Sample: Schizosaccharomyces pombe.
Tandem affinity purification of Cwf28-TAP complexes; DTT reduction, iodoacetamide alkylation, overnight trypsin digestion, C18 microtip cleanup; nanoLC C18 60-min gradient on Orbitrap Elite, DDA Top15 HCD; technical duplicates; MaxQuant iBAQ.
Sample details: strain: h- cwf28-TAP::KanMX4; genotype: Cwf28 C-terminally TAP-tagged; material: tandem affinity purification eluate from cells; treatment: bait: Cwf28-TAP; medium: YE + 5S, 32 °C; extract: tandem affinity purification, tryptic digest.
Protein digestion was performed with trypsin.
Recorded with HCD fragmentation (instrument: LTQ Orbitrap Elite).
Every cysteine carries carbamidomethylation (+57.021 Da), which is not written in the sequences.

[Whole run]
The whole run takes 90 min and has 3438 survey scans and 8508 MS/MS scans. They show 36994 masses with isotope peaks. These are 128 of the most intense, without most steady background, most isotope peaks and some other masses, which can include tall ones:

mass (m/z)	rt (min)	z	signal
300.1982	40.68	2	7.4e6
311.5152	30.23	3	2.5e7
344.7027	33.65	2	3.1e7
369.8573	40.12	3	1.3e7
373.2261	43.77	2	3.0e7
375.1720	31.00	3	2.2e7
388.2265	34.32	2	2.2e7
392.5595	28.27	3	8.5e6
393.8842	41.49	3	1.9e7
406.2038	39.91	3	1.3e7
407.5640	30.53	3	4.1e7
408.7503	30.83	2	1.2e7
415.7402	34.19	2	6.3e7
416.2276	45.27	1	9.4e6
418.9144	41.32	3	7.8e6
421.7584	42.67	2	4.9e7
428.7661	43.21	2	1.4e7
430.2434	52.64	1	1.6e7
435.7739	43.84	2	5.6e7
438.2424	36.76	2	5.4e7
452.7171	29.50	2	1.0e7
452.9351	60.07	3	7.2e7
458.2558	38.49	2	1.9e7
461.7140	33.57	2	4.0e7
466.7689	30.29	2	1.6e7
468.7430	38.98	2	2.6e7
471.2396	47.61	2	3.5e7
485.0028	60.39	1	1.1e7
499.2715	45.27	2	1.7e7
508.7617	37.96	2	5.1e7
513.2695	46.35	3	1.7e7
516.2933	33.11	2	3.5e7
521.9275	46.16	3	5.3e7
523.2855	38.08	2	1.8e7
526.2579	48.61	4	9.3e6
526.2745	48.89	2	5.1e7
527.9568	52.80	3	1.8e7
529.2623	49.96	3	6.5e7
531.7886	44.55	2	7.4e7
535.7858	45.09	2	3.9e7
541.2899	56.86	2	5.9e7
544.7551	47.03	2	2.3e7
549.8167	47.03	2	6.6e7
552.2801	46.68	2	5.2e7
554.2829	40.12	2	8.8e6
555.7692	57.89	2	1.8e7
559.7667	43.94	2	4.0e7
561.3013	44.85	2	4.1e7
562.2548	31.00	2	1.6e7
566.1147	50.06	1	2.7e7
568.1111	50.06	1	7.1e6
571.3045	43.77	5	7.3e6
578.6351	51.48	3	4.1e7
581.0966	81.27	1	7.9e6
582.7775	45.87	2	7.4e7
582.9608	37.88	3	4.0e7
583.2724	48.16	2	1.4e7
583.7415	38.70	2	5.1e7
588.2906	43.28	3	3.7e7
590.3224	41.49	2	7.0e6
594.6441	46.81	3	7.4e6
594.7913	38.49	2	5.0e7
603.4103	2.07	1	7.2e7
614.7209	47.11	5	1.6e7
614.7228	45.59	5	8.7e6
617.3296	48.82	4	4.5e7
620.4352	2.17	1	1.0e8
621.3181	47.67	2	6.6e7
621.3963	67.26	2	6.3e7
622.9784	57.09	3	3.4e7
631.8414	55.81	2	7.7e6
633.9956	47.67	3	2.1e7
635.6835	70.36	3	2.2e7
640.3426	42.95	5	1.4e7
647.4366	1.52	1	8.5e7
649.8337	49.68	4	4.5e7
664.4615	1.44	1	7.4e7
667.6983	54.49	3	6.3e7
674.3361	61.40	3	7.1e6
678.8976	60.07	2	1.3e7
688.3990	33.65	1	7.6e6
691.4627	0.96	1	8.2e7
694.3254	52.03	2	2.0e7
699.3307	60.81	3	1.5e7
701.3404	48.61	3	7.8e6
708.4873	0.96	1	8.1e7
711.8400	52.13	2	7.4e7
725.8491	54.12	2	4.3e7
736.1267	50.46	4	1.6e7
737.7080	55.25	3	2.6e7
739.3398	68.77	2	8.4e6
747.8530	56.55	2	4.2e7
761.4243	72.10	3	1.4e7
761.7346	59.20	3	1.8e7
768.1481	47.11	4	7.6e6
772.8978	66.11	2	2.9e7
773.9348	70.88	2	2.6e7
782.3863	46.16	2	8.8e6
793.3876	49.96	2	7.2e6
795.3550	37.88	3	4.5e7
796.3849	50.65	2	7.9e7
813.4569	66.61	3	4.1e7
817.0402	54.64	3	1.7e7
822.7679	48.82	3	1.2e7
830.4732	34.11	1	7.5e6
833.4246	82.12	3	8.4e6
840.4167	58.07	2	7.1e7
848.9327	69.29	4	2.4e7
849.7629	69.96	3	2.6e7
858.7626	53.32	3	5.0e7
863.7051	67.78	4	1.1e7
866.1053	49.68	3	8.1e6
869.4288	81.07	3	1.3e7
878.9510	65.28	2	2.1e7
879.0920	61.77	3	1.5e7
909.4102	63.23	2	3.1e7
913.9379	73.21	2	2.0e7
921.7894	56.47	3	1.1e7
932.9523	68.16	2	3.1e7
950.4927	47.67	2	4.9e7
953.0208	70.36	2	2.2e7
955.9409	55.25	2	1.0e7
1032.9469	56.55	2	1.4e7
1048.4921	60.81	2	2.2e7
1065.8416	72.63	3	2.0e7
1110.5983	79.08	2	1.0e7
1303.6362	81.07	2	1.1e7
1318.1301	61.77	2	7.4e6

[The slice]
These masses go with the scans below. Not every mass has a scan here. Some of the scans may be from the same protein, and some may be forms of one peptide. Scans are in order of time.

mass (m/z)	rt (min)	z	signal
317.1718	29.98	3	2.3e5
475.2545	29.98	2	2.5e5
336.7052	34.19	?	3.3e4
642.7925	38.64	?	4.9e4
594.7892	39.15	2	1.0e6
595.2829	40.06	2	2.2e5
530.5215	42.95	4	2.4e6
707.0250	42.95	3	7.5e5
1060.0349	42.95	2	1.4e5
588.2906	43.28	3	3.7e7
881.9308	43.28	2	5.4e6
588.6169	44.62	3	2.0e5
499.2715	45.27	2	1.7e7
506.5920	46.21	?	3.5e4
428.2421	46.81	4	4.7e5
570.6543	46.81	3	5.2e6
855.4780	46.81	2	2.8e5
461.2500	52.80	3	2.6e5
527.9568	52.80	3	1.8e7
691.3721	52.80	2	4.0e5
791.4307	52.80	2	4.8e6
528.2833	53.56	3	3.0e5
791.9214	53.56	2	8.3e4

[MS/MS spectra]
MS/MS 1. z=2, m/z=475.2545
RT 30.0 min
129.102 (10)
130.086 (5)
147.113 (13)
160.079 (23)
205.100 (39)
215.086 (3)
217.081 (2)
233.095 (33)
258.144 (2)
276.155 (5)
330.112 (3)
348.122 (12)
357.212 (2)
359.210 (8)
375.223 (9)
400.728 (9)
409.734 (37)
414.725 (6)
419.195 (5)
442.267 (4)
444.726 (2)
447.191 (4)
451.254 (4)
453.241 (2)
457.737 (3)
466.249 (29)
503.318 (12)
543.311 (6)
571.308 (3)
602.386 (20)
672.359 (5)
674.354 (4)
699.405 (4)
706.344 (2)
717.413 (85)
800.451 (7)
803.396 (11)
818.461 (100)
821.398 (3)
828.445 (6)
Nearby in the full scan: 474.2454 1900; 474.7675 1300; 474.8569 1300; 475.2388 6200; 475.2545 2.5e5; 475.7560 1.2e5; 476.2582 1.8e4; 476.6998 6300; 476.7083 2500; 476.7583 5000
Top hit: MTDVKVEK (very strong, 99%)
Source protein: Pre-mRNA-splicing factor ATP-dependent RNA helicase-like protein cdc28 (cdc28, Q10752)
Peaks accounted for: 129.102 [y1-H2O], 130.086 [y1-NH3], 147.113 [y1], 205.100 [a2], 215.086 [b2-H2O], 217.081 [internal-TD], 233.095 [b2], 258.144 [y2-H2O], 276.155 [y2], 330.112 [b3-H2O], 348.122 [b3], 357.212 [y3-H2O], 359.210 [y6++], 375.223 [y3], 400.728 [y7-H2O++], 409.734 [y7++], 419.195 [a4], 442.267 [internal-DVKV], 447.191 [b4], 466.249 [precursor-H2O++], 503.318 [y4], 602.386 [y5], 674.354 [b6], 699.405 [y6-H2O], 717.413 [y6], 800.451 [y7-H2O], 803.396 [b7], 818.461 [y7]

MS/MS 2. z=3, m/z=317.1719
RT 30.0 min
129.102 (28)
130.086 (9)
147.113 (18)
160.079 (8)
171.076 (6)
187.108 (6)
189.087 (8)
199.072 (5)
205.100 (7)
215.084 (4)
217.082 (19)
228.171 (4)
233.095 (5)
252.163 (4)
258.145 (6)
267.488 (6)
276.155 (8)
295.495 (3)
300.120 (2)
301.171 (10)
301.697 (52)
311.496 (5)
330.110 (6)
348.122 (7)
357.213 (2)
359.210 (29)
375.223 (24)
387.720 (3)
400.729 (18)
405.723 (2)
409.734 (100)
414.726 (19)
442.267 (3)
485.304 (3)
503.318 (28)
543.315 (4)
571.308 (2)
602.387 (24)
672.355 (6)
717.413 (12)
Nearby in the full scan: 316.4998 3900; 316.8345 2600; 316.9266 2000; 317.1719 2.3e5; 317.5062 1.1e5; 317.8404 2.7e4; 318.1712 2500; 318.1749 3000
Same neutral mass as scan 1, at another charge and at about the same time. Shared peaks include that scan's y1, y2, y3, y4, y5, y6, y6++ and y7++.
Top hit: MTDVKVEK (very strong, 99%)
Source protein: Pre-mRNA-splicing factor ATP-dependent RNA helicase-like protein cdc28 (cdc28, Q10752)
Peaks accounted for: 129.102 [y1-H2O], 130.086 [y1-NH3], 147.113 [y1], 189.087 [internal-TD-CO], 199.072 [internal-TD-H2O], 205.100 [a2], 215.084 [b2-H2O], 217.082 [internal-TD], 228.171 [internal-VK], 233.095 [b2], 252.163 [y4++], 258.145 [y2-H2O], 276.155 [y2], 301.697 [y5++], 311.496 [precursor-NH3+++], 330.110 [b3-H2O], 348.122 [b3], 357.213 [y3-H2O], 359.210 [y6++], 375.223 [y3], 400.729 [y7-H2O++], 409.734 [y7++], 442.267 [internal-DVKV], 485.304 [y4-H2O], 503.318 [y4], 602.387 [y5], 717.413 [y6]

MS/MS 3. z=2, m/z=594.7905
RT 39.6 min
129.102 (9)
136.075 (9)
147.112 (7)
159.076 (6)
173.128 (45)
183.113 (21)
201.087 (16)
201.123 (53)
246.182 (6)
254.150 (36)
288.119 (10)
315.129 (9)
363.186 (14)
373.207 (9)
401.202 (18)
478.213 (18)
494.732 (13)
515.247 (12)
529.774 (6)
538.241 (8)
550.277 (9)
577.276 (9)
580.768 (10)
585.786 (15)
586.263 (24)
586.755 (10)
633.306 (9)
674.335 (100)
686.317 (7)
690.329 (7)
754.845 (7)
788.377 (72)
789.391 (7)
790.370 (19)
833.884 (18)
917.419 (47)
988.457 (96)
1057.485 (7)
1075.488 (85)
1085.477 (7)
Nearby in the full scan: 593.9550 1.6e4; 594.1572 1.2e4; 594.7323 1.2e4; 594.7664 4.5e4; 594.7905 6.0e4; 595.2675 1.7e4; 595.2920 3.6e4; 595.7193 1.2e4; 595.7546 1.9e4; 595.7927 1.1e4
Top hit: LSAENPVDTDK (very strong, 99%)
Source protein: Pre-mRNA-splicing factor ATP-dependent RNA helicase-like protein cdc28 (cdc28, Q10752)
Peaks accounted for: 129.102 [y1-H2O], 147.112 [y1], 159.076 [internal-SA], 173.128 [a2], 183.113 [b2-H2O], 201.087 [internal-AE], 201.123 [b2], 254.150 [b3-H2O], 288.119 [internal-SAE], 315.129 [internal-AEN], 363.186 [y3], 373.207 [a4], 401.202 [b4], 478.213 [y4], 494.732 [y9++], 515.247 [b5], 577.276 [y5], 585.786 [precursor-H2O++], 674.335 [y6], 788.377 [y7], 917.419 [y8], 988.457 [y9], 1057.485 [y10-H2O], 1075.488 [y10]

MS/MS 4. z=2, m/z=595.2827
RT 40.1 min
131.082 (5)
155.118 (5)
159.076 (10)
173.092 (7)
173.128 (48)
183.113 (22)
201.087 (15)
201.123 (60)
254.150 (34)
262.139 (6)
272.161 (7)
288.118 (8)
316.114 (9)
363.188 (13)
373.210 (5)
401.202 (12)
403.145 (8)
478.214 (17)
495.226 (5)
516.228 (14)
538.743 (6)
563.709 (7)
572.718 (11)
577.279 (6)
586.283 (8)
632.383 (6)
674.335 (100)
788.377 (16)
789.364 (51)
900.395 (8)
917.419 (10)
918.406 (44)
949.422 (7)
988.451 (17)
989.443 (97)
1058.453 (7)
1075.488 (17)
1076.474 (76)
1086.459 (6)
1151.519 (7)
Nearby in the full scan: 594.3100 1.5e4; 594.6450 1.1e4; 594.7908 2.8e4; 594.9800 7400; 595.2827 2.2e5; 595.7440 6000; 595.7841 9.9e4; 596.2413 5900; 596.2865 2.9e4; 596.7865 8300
Against scan 3, this peptide measures about 0.98 Da heavier. The peaks in common include scan 3's b2, b4, y3, y4, y5 and y6. Shifted by that mass, divided by the ion's charge: scan 3's b5 to 516.228, y7 to 789.364, y8 to 918.406, y9 to 989.443, y9++ to 495.226.
Top hit: LSAEN(deam)PVDTDK (very strong, 99%)
Source protein: Pre-mRNA-splicing factor ATP-dependent RNA helicase-like protein cdc28 (cdc28, Q10752)
Peaks accounted for: 131.082 [internal-SA-CO], 159.076 [internal-SA], 173.092 [internal-AE-CO], 173.128 [a2], 183.113 [b2-H2O], 201.087 [internal-AE], 201.123 [b2], 254.150 [b3-H2O], 262.139 [y2], 272.161 [b3], 288.118 [internal-SAE], 316.114 [internal-AEN(deam)], 363.188 [y3], 373.210 [a4], 401.202 [b4], 403.145 [internal-SAEN(deam)], 478.214 [y4], 495.226 [y9++], 516.228 [b5], 538.743 [y10++], 577.279 [y5], 586.283 [precursor-H2O++], 674.335 [y6], 789.364 [y7], 900.395 [y8-H2O], 918.406 [y8], 989.443 [y9], 1058.453 [y10-H2O], 1076.474 [y10]

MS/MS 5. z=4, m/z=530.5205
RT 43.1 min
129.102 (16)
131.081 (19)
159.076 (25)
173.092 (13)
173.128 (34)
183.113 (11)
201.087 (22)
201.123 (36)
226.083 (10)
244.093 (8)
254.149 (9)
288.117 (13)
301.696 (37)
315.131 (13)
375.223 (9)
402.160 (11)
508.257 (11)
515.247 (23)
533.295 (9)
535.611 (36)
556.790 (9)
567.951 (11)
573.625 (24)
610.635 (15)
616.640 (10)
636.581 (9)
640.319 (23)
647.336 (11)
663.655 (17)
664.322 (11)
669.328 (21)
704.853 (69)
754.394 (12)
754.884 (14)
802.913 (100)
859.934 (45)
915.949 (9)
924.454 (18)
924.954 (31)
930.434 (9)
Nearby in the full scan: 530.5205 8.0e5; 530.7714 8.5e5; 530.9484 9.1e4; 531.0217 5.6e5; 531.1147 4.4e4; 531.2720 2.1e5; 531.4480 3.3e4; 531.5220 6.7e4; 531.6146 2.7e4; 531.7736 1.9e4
Top hit: LSAENPVDTDKMTDVKVEK (very strong, 99%)
Source protein: Pre-mRNA-splicing factor ATP-dependent RNA helicase-like protein cdc28 (cdc28, Q10752)
Peaks accounted for: 129.102 [y1-H2O], 131.081 [internal-SA-CO], 159.076 [internal-SA], 173.092 [internal-AE-CO], 173.128 [a2], 183.113 [b2-H2O], 201.087 [internal-AE], 201.123 [b2], 226.083 [internal-EN-H2O], 244.093 [internal-EN], 254.149 [b3-H2O], 288.117 [internal-SAE], 301.696 [y5++], 315.131 [internal-AEN], 375.223 [y3], 402.160 [internal-SAEN], 515.247 [b5], 535.611 [y14+++], 573.625 [y15+++], 616.640 [y16+++], 640.319 [y17+++], 647.336 [y11++], 669.328 [y18+++], 704.853 [y12++], 802.913 [y14++], 859.934 [y15++], 915.949 [y16-NH3++], 924.454 [y16++], 924.954 [y16++ isotope]

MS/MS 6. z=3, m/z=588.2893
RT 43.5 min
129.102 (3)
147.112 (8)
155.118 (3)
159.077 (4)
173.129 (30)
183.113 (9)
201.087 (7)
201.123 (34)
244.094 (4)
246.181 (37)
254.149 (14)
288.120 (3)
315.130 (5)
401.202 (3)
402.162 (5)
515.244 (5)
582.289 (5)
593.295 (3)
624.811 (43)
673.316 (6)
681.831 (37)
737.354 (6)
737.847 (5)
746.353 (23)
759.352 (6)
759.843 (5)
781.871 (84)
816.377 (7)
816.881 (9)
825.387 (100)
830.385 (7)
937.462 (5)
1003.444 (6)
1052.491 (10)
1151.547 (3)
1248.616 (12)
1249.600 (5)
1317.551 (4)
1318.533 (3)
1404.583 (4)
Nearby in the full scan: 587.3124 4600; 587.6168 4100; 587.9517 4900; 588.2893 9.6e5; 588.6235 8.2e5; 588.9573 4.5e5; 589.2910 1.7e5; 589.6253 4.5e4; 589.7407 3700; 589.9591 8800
Compared with scan 5, the neutral mass is about 356.21 Da lighter. Shared peaks include that scan's b2 and b5. Moved by the same mass, divided by the ion's charge: that scan's y14++ to 624.811 (y11++ here), y15++ to 681.831 (y12++ here), y16++ to 746.353 (y13++ here).
Top hit: LSAENPVDTDKMTDVK (very strong, 99%)
Source protein: Pre-mRNA-splicing factor ATP-dependent RNA helicase-like protein cdc28 (cdc28, Q10752)
Peaks accounted for: 129.102 [y1-H2O], 147.112 [y1], 159.077 [internal-SA], 173.129 [a2], 183.113 [b2-H2O], 201.087 [internal-AE], 201.123 [b2], 244.094 [internal-EN], 246.181 [y2], 254.149 [b3-H2O], 288.120 [internal-SAE], 315.130 [internal-AEN], 401.202 [b4], 402.162 [internal-SAEN], 515.244 [b5], 582.289 [precursor-H2O+++], 593.295 [y5], 624.811 [y11++], 673.316 [y12-NH3++], 681.831 [y12++], 737.354 [y13-H2O++], 737.847 [y13-NH3++], 746.353 [y13++], 781.871 [y14++], 816.377 [y15-H2O++], 816.881 [y15-NH3++], 825.387 [y15++], 937.462 [y8], 1052.491 [y9], 1248.616 [y11]

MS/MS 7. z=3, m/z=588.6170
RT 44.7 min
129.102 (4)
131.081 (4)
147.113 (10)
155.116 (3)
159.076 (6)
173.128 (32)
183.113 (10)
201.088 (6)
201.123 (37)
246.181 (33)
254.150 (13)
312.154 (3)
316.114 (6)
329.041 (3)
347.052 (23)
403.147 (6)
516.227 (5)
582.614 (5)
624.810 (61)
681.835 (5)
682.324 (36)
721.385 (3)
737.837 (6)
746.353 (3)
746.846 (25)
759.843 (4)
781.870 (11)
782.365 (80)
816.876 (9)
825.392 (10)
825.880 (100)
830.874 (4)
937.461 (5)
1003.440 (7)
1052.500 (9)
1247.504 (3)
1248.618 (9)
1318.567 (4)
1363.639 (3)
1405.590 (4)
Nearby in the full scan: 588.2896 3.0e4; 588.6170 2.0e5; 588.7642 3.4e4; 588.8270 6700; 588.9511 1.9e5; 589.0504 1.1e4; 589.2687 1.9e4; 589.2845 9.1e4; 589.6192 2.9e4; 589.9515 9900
Relative to scan 6, this peptide measures about 0.98 Da heavier. Shared peaks include that scan's b2, y1, y2, y8, y9, y11 and y11++. Shifted by that mass, divided by the ion's charge: scan 6's b5 to 516.227, y12++ to 682.324, y13++ to 746.846, y14++ to 782.365, y15++ to 825.880.
Top hit: LSAEN(deam)PVDTDKMTDVK (very strong, 99%)
Source protein: Pre-mRNA-splicing factor ATP-dependent RNA helicase-like protein cdc28 (cdc28, Q10752)
Peaks accounted for: 129.102 [y1-H2O], 131.081 [internal-SA-CO], 147.113 [y1], 159.076 [internal-SA], 173.128 [a2], 183.113 [b2-H2O], 201.088 [internal-AE], 201.123 [b2], 246.181 [y2], 254.150 [b3-H2O], 312.154 [internal-N(deam)PV], 316.114 [internal-AEN(deam)], 403.147 [internal-SAEN(deam)], 516.227 [b5], 582.614 [precursor-H2O+++], 624.810 [y11++], 682.324 [y12++], 721.385 [y6], 737.837 [y13-H2O++], 746.846 [y13++], 782.365 [y14++], 816.876 [y15-H2O++], 825.880 [y15++], 937.461 [y8], 1052.500 [y9], 1248.618 [y11], 1363.639 [y12]

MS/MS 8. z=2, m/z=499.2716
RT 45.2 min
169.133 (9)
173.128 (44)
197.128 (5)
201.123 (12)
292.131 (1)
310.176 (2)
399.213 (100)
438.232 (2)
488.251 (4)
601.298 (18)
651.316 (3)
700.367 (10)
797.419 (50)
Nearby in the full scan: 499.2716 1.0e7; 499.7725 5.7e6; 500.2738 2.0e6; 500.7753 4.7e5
Top hit: SLPVYQYK (very strong, 99%)
Source protein: Pre-mRNA-splicing factor ATP-dependent RNA helicase-like protein cdc28 (cdc28, Q10752)
Peaks accounted for: 169.133 [internal-PV-CO], 173.128 [a2], 197.128 [internal-PV], 201.123 [b2], 292.131 [internal-YQ], 310.176 [y2], 399.213 [y6++], 438.232 [y3], 488.251 [internal-PVYQ], 601.298 [y4], 651.316 [internal-PVYQY], 700.367 [y5], 797.419 [y6]

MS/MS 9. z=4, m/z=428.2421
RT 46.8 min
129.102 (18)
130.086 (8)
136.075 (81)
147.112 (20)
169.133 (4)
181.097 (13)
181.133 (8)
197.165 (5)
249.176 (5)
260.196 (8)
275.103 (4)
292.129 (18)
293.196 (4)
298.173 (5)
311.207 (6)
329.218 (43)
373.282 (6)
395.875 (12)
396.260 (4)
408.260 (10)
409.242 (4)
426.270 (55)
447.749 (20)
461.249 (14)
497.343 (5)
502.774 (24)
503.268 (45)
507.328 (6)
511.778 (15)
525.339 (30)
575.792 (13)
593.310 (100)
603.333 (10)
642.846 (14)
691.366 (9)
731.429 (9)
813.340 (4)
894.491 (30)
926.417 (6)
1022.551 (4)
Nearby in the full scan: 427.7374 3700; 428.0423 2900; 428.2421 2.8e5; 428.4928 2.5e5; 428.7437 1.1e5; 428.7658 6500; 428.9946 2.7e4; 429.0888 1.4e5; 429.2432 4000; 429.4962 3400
Top hit: KSLPVYQYKDDLLK (very strong, 99%)
Source protein: Pre-mRNA-splicing factor ATP-dependent RNA helicase-like protein cdc28 (cdc28, Q10752)
Peaks accounted for: 129.102 [y1-H2O], 130.086 [y1-NH3], 136.075 [imm Y], 147.112 [y1], 260.196 [y2], 292.129 [internal-YQ], 298.173 [internal-SLP], 311.207 [b3-H2O], 329.218 [b3], 373.282 [y3], 395.875 [y9+++], 408.260 [b4-H2O], 409.242 [b4-NH3], 426.270 [b4], 447.749 [y7++], 461.249 [y11+++], 497.343 [a5], 502.774 [y8-H2O++], 503.268 [y8-NH3++], 507.328 [b5-H2O], 511.778 [y8++], 525.339 [b5], 593.310 [y9++], 603.333 [y5], 642.846 [y10++], 691.366 [y11++], 731.429 [y6], 894.491 [y7], 1022.551 [y8]

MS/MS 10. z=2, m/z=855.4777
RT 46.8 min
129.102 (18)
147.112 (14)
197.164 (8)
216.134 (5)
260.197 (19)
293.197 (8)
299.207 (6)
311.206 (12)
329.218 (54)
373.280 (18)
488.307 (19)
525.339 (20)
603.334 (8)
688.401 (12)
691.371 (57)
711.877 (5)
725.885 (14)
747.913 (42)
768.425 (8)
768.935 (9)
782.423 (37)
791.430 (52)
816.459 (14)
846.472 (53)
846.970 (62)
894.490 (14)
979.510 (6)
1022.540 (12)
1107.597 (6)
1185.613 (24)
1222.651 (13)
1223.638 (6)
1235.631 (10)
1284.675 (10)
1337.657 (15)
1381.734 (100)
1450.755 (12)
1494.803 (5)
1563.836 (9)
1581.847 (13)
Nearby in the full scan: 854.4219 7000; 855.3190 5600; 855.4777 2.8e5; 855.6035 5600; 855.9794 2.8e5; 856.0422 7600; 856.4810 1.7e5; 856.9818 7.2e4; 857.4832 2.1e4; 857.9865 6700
Same neutral mass as scan 9, at another charge and at about the same time. Shared peaks include scan 9's b5, y1, y2, y3, y5, y7, y8 and y11++.
Top hit: KSLPVYQYKDDLLK (very strong, 99%)
Source protein: Pre-mRNA-splicing factor ATP-dependent RNA helicase-like protein cdc28 (cdc28, Q10752)
Peaks accounted for: 129.102 [y1-H2O], 147.112 [y1], 216.134 [b2], 260.197 [y2], 311.206 [b3-H2O], 329.218 [b3], 373.280 [y3], 488.307 [y4], 525.339 [b5], 603.334 [y5], 688.401 [b6], 691.371 [y11++], 725.885 [b12++], 747.913 [y12++], 782.423 [b13++], 791.430 [y13++], 816.459 [b7], 846.472 [precursor-H2O++], 846.970 [precursor-NH3++], 894.490 [y7], 1022.540 [y8], 1185.613 [y9], 1222.651 [b10], 1284.675 [y10], 1381.734 [y11], 1450.755 [b12], 1563.836 [b13], 1581.847 [y13]

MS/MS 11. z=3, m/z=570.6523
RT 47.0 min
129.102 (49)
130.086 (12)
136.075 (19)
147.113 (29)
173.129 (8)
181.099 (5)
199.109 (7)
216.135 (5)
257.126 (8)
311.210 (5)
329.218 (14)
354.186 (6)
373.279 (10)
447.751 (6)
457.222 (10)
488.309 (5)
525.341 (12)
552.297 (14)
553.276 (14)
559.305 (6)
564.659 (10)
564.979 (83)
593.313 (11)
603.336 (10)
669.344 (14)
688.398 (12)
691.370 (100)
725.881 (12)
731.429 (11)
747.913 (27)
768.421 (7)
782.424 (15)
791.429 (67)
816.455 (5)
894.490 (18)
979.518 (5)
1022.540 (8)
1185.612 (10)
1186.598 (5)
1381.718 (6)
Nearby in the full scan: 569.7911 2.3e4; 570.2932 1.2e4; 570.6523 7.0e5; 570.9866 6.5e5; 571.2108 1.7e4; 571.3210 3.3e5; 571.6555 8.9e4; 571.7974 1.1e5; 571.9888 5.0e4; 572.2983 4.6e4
Same neutral mass as scan 9, in a different charge state and at about the same time. The peaks in common include scan 9's y3, y5, y6, y7, y7++, y8, y9++ and y11++.
Top hit: KSLPVYQYKDDLLK (very strong, 99%)
Source protein: Pre-mRNA-splicing factor ATP-dependent RNA helicase-like protein cdc28 (cdc28, Q10752)
Peaks accounted for: 129.102 [y1-H2O], 130.086 [y1-NH3], 136.075 [imm Y], 147.113 [y1], 199.109 [b2-NH3], 216.135 [b2], 311.210 [b3-H2O], 329.218 [b3], 373.279 [y3], 447.751 [y7++], 488.309 [y4], 525.341 [b5], 564.659 [precursor-H2O+++], 564.979 [precursor-NH3+++], 593.313 [y9++], 603.336 [y5], 669.344 [b11++], 688.398 [b6], 691.370 [y11++], 725.881 [b12++], 731.429 [y6], 747.913 [y12++], 782.424 [b13++], 791.429 [y13++], 816.455 [b7], 894.490 [y7], 979.518 [b8], 1022.540 [y8], 1185.612 [y9], 1381.718 [y11]

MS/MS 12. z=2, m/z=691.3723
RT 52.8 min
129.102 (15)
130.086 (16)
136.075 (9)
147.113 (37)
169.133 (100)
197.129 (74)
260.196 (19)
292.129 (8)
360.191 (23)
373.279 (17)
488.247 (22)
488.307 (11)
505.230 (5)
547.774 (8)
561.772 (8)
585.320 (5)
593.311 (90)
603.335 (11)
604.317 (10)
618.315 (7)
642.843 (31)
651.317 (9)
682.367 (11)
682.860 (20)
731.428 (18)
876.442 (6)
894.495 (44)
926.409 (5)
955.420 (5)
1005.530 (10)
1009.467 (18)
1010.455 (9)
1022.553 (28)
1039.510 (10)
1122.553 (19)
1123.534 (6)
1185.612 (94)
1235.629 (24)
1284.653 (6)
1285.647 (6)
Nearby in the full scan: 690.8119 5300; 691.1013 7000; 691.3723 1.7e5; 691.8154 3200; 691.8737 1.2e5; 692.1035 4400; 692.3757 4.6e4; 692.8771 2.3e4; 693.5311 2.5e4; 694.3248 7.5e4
Compared with scan 11, the neutral mass is about 328.21 Da lighter. Recurring here: scan 11's y3, y4, y5, y6, y7, y8, y9 and y9++. Moved by the same mass, divided by the ion's charge: scan 11's b6 to 360.191 (b3 here), b7 to 488.247 (b4 here), b8 to 651.317 (b5 here), b11++ to 505.230 (b8++ here), b12++ to 561.772 (b9++ here).
Top hit: PVYQYKDDLLK (very strong, 99%)
Source protein: Pre-mRNA-splicing factor ATP-dependent RNA helicase-like protein cdc28 (cdc28, Q10752)
Peaks accounted for: 129.102 [y1-H2O], 130.086 [y1-NH3], 136.075 [imm Y], 147.113 [y1], 169.133 [a2], 197.129 [b2], 260.196 [y2], 292.129 [internal-YQ], 360.191 [b3], 373.279 [y3], 488.247 [b4], 488.307 [y4], 505.230 [b8++], 561.772 [b9++], 585.320 [y5-H2O], 593.311 [y9++], 603.335 [y5], 618.315 [b10++], 642.843 [y10++], 651.317 [b5], 682.367 [precursor-H2O++], 682.860 [precursor-NH3++], 731.428 [y6], 894.495 [y7], 1005.530 [y8-NH3], 1009.467 [b8], 1022.553 [y8], 1122.553 [b9], 1185.612 [y9], 1235.629 [b10]

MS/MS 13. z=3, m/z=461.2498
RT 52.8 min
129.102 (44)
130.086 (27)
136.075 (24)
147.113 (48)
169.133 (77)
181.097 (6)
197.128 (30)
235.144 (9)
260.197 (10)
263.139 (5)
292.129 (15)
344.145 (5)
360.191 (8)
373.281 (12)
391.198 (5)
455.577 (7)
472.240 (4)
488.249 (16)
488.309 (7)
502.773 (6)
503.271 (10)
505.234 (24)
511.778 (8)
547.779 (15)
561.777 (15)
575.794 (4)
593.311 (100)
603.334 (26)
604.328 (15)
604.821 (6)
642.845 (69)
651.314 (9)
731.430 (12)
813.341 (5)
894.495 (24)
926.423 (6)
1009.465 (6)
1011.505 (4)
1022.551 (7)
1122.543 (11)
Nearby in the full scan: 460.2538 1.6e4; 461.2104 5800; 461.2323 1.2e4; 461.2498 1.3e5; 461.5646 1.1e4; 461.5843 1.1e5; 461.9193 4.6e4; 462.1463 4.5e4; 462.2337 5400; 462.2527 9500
The same neutral mass as scan 12, in a different charge state and at about the same time. Recurring here: scan 12's y3, y4, y5, y6, y7, y8, y9++ and y10++.
Top hit: PVYQYKDDLLK (very strong, 99%)
Source protein: Pre-mRNA-splicing factor ATP-dependent RNA helicase-like protein cdc28 (cdc28, Q10752)
Peaks accounted for: 129.102 [y1-H2O], 130.086 [y1-NH3], 136.075 [imm Y], 147.113 [y1], 169.133 [a2], 197.128 [b2], 235.144 [internal-VY-CO], 260.197 [y2], 263.139 [internal-VY], 292.129 [internal-YQ], 344.145 [internal-DDL], 360.191 [b3], 373.281 [y3], 391.198 [internal-VYQ], 455.577 [precursor-NH3+++], 472.240 [internal-KDDL], 488.249 [b4], 488.309 [y4], 502.773 [y8-H2O++], 503.271 [y8-NH3++], 505.234 [b8++], 511.778 [y8++], 561.777 [b9++], 593.311 [y9++], 603.334 [y5], 642.845 [y10++], 651.314 [b5], 731.430 [y6], 894.495 [y7], 1009.465 [b8], 1022.551 [y8], 1122.543 [b9]

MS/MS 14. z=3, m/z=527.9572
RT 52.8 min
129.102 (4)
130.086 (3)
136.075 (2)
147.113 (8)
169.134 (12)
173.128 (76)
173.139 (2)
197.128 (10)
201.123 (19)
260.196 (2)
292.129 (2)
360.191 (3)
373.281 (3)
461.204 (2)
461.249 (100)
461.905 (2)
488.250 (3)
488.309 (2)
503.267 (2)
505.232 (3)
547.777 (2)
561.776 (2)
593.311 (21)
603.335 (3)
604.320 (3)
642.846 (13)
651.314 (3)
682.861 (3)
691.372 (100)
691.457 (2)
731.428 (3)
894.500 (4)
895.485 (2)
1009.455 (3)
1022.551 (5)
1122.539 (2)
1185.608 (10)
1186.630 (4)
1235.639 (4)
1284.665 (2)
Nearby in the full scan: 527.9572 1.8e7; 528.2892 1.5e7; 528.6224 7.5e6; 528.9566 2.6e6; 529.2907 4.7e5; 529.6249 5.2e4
Relative to scan 11, this peptide measures about 128.09 Da lighter. Recurring here: that scan's y4, y5, y6, y7, y8, y9, y9++ and y11++.
Top hit: SLPVYQYKDDLLK (very strong, 99%)
Source protein: Pre-mRNA-splicing factor ATP-dependent RNA helicase-like protein cdc28 (cdc28, Q10752)
Peaks accounted for: 129.102 [y1-H2O], 130.086 [y1-NH3], 136.075 [imm Y], 147.113 [y1], 169.134 [internal-PV-CO], 173.128 [a2], 197.128 [internal-PV], 201.123 [b2], 260.196 [y2], 292.129 [internal-YQ], 360.191 [internal-PVY], 373.281 [y3], 461.249 [y11+++], 488.250 [internal-PVYQ], 488.309 [y4], 503.267 [y8-NH3++], 547.777 [b9++], 593.311 [y9++], 603.335 [y5], 642.846 [y10++], 651.314 [internal-PVYQY], 682.861 [y11-NH3++], 691.372 [y11++], 731.428 [y6], 894.500 [y7], 1022.551 [y8], 1185.608 [y9]

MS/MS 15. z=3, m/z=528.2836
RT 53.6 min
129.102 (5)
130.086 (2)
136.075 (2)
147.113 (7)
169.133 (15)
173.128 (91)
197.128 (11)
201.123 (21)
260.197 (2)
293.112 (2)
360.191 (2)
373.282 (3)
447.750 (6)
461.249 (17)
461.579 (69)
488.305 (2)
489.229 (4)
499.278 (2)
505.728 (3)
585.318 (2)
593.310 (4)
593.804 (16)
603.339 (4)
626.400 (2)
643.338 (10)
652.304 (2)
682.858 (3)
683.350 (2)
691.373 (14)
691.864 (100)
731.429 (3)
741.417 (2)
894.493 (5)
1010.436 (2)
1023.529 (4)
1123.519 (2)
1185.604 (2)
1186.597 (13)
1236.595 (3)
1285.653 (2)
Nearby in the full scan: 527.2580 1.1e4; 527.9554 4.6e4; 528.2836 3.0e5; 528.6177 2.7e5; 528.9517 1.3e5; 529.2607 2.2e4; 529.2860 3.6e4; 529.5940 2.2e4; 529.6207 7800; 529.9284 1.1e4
Against scan 14, the neutral mass is about 0.98 Da heavier. Shared peaks include scan 14's b2, y1, y2, y3, y4, y5, y6 and y7. Moved by the same mass, divided by the ion's charge: that scan's y8 to 1023.529, y9 to 1186.597, y9++ to 593.804, y10++ to 643.338, y11++ to 691.864.
Top hit: SLPVYQ(deam)YKDDLLK (very strong, 99%)
Source protein: Pre-mRNA-splicing factor ATP-dependent RNA helicase-like protein cdc28 (cdc28, Q10752)
Peaks accounted for: 129.102 [y1-H2O], 130.086 [y1-NH3], 136.075 [imm Y], 147.113 [y1], 169.133 [internal-PV-CO], 173.128 [a2], 197.128 [internal-PV], 201.123 [b2], 260.197 [y2], 293.112 [internal-YQ(deam)], 360.191 [internal-PVY], 373.282 [y3], 447.750 [y7++], 461.579 [y11+++], 488.305 [y4], 585.318 [y5-H2O], 593.804 [y9++], 603.339 [y5], 643.338 [y10++], 682.858 [y11-H2O++], 683.350 [y11-NH3++], 691.864 [y11++], 731.429 [y6], 894.493 [y7], 1023.529 [y8], 1186.597 [y9]

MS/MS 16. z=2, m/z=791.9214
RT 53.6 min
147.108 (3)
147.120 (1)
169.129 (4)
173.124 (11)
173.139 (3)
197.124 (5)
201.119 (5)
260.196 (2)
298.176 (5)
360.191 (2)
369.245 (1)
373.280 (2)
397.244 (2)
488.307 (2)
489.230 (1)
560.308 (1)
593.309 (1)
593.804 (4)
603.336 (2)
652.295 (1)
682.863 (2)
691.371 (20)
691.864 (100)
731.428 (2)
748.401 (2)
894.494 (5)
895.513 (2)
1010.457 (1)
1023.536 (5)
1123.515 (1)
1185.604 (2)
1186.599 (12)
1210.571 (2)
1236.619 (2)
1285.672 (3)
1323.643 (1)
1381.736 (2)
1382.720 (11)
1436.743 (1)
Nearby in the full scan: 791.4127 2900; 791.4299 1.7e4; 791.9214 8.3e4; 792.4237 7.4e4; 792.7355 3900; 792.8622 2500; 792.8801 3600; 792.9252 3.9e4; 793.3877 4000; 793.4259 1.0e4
Same neutral mass as scan 15, in a different charge state and at about the same time. Shared peaks include scan 15's y4, y5, y6, y7, y8, y9, y9++ and y11++.
Top hit: SLPVYQ(deam)YKDDLLK (very strong, 99%)
Source protein: Pre-mRNA-splicing factor ATP-dependent RNA helicase-like protein cdc28 (cdc28, Q10752)
Peaks accounted for: 260.196 [y2], 298.176 [b3], 360.191 [internal-PVY], 373.280 [y3], 397.244 [b4], 488.307 [y4], 560.308 [b5], 593.804 [y9++], 603.336 [y5], 652.295 [internal-PVYQ(deam)Y], 682.863 [y11-H2O++], 691.864 [y11++], 731.428 [y6], 748.401 [y12++], 894.494 [y7], 1023.536 [y8], 1186.599 [y9], 1210.571 [b10], 1285.672 [y10], 1323.643 [b11], 1382.720 [y11], 1436.743 [b12]

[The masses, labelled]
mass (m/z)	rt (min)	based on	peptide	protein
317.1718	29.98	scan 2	MTDVKVEK	cdc28
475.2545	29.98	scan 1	MTDVKVEK	cdc28
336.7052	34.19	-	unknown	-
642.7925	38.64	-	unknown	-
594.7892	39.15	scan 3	LSAENPVDTDK	cdc28
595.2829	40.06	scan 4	LSAEN(deam)PVDTDK	cdc28
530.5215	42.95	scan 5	LSAENPVDTDKMTDVKVEK	cdc28
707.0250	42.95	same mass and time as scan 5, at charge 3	LSAENPVDTDKMTDVKVEK	cdc28
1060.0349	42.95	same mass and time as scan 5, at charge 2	LSAENPVDTDKMTDVKVEK	cdc28
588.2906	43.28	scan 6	LSAENPVDTDKMTDVK	cdc28
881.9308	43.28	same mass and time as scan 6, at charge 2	LSAENPVDTDKMTDVK	cdc28
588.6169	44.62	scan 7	LSAEN(deam)PVDTDKMTDVK	cdc28
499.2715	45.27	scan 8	SLPVYQYK	cdc28
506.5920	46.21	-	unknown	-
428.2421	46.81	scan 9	KSLPVYQYKDDLLK	cdc28
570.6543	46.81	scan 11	KSLPVYQYKDDLLK	cdc28
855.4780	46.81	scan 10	KSLPVYQYKDDLLK	cdc28
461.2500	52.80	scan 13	PVYQYKDDLLK	cdc28
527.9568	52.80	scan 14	SLPVYQYKDDLLK	cdc28
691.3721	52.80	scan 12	PVYQYKDDLLK	cdc28
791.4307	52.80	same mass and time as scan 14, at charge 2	SLPVYQYKDDLLK	cdc28
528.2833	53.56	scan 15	SLPVYQ(deam)YKDDLLK	cdc28
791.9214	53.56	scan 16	SLPVYQ(deam)YKDDLLK	cdc28

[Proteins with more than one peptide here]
- Scans 1, 2, 3, 4, 5, 6, 7, 8, 9, 10, 11, 12, 13, 14, 15 and 16: 8 peptides of Pre-mRNA-splicing factor ATP-dependent RNA helicase-like protein cdc28 (cdc28, Q10752). These scans cover residues 391-409 and 416-429 of its 1055 residues.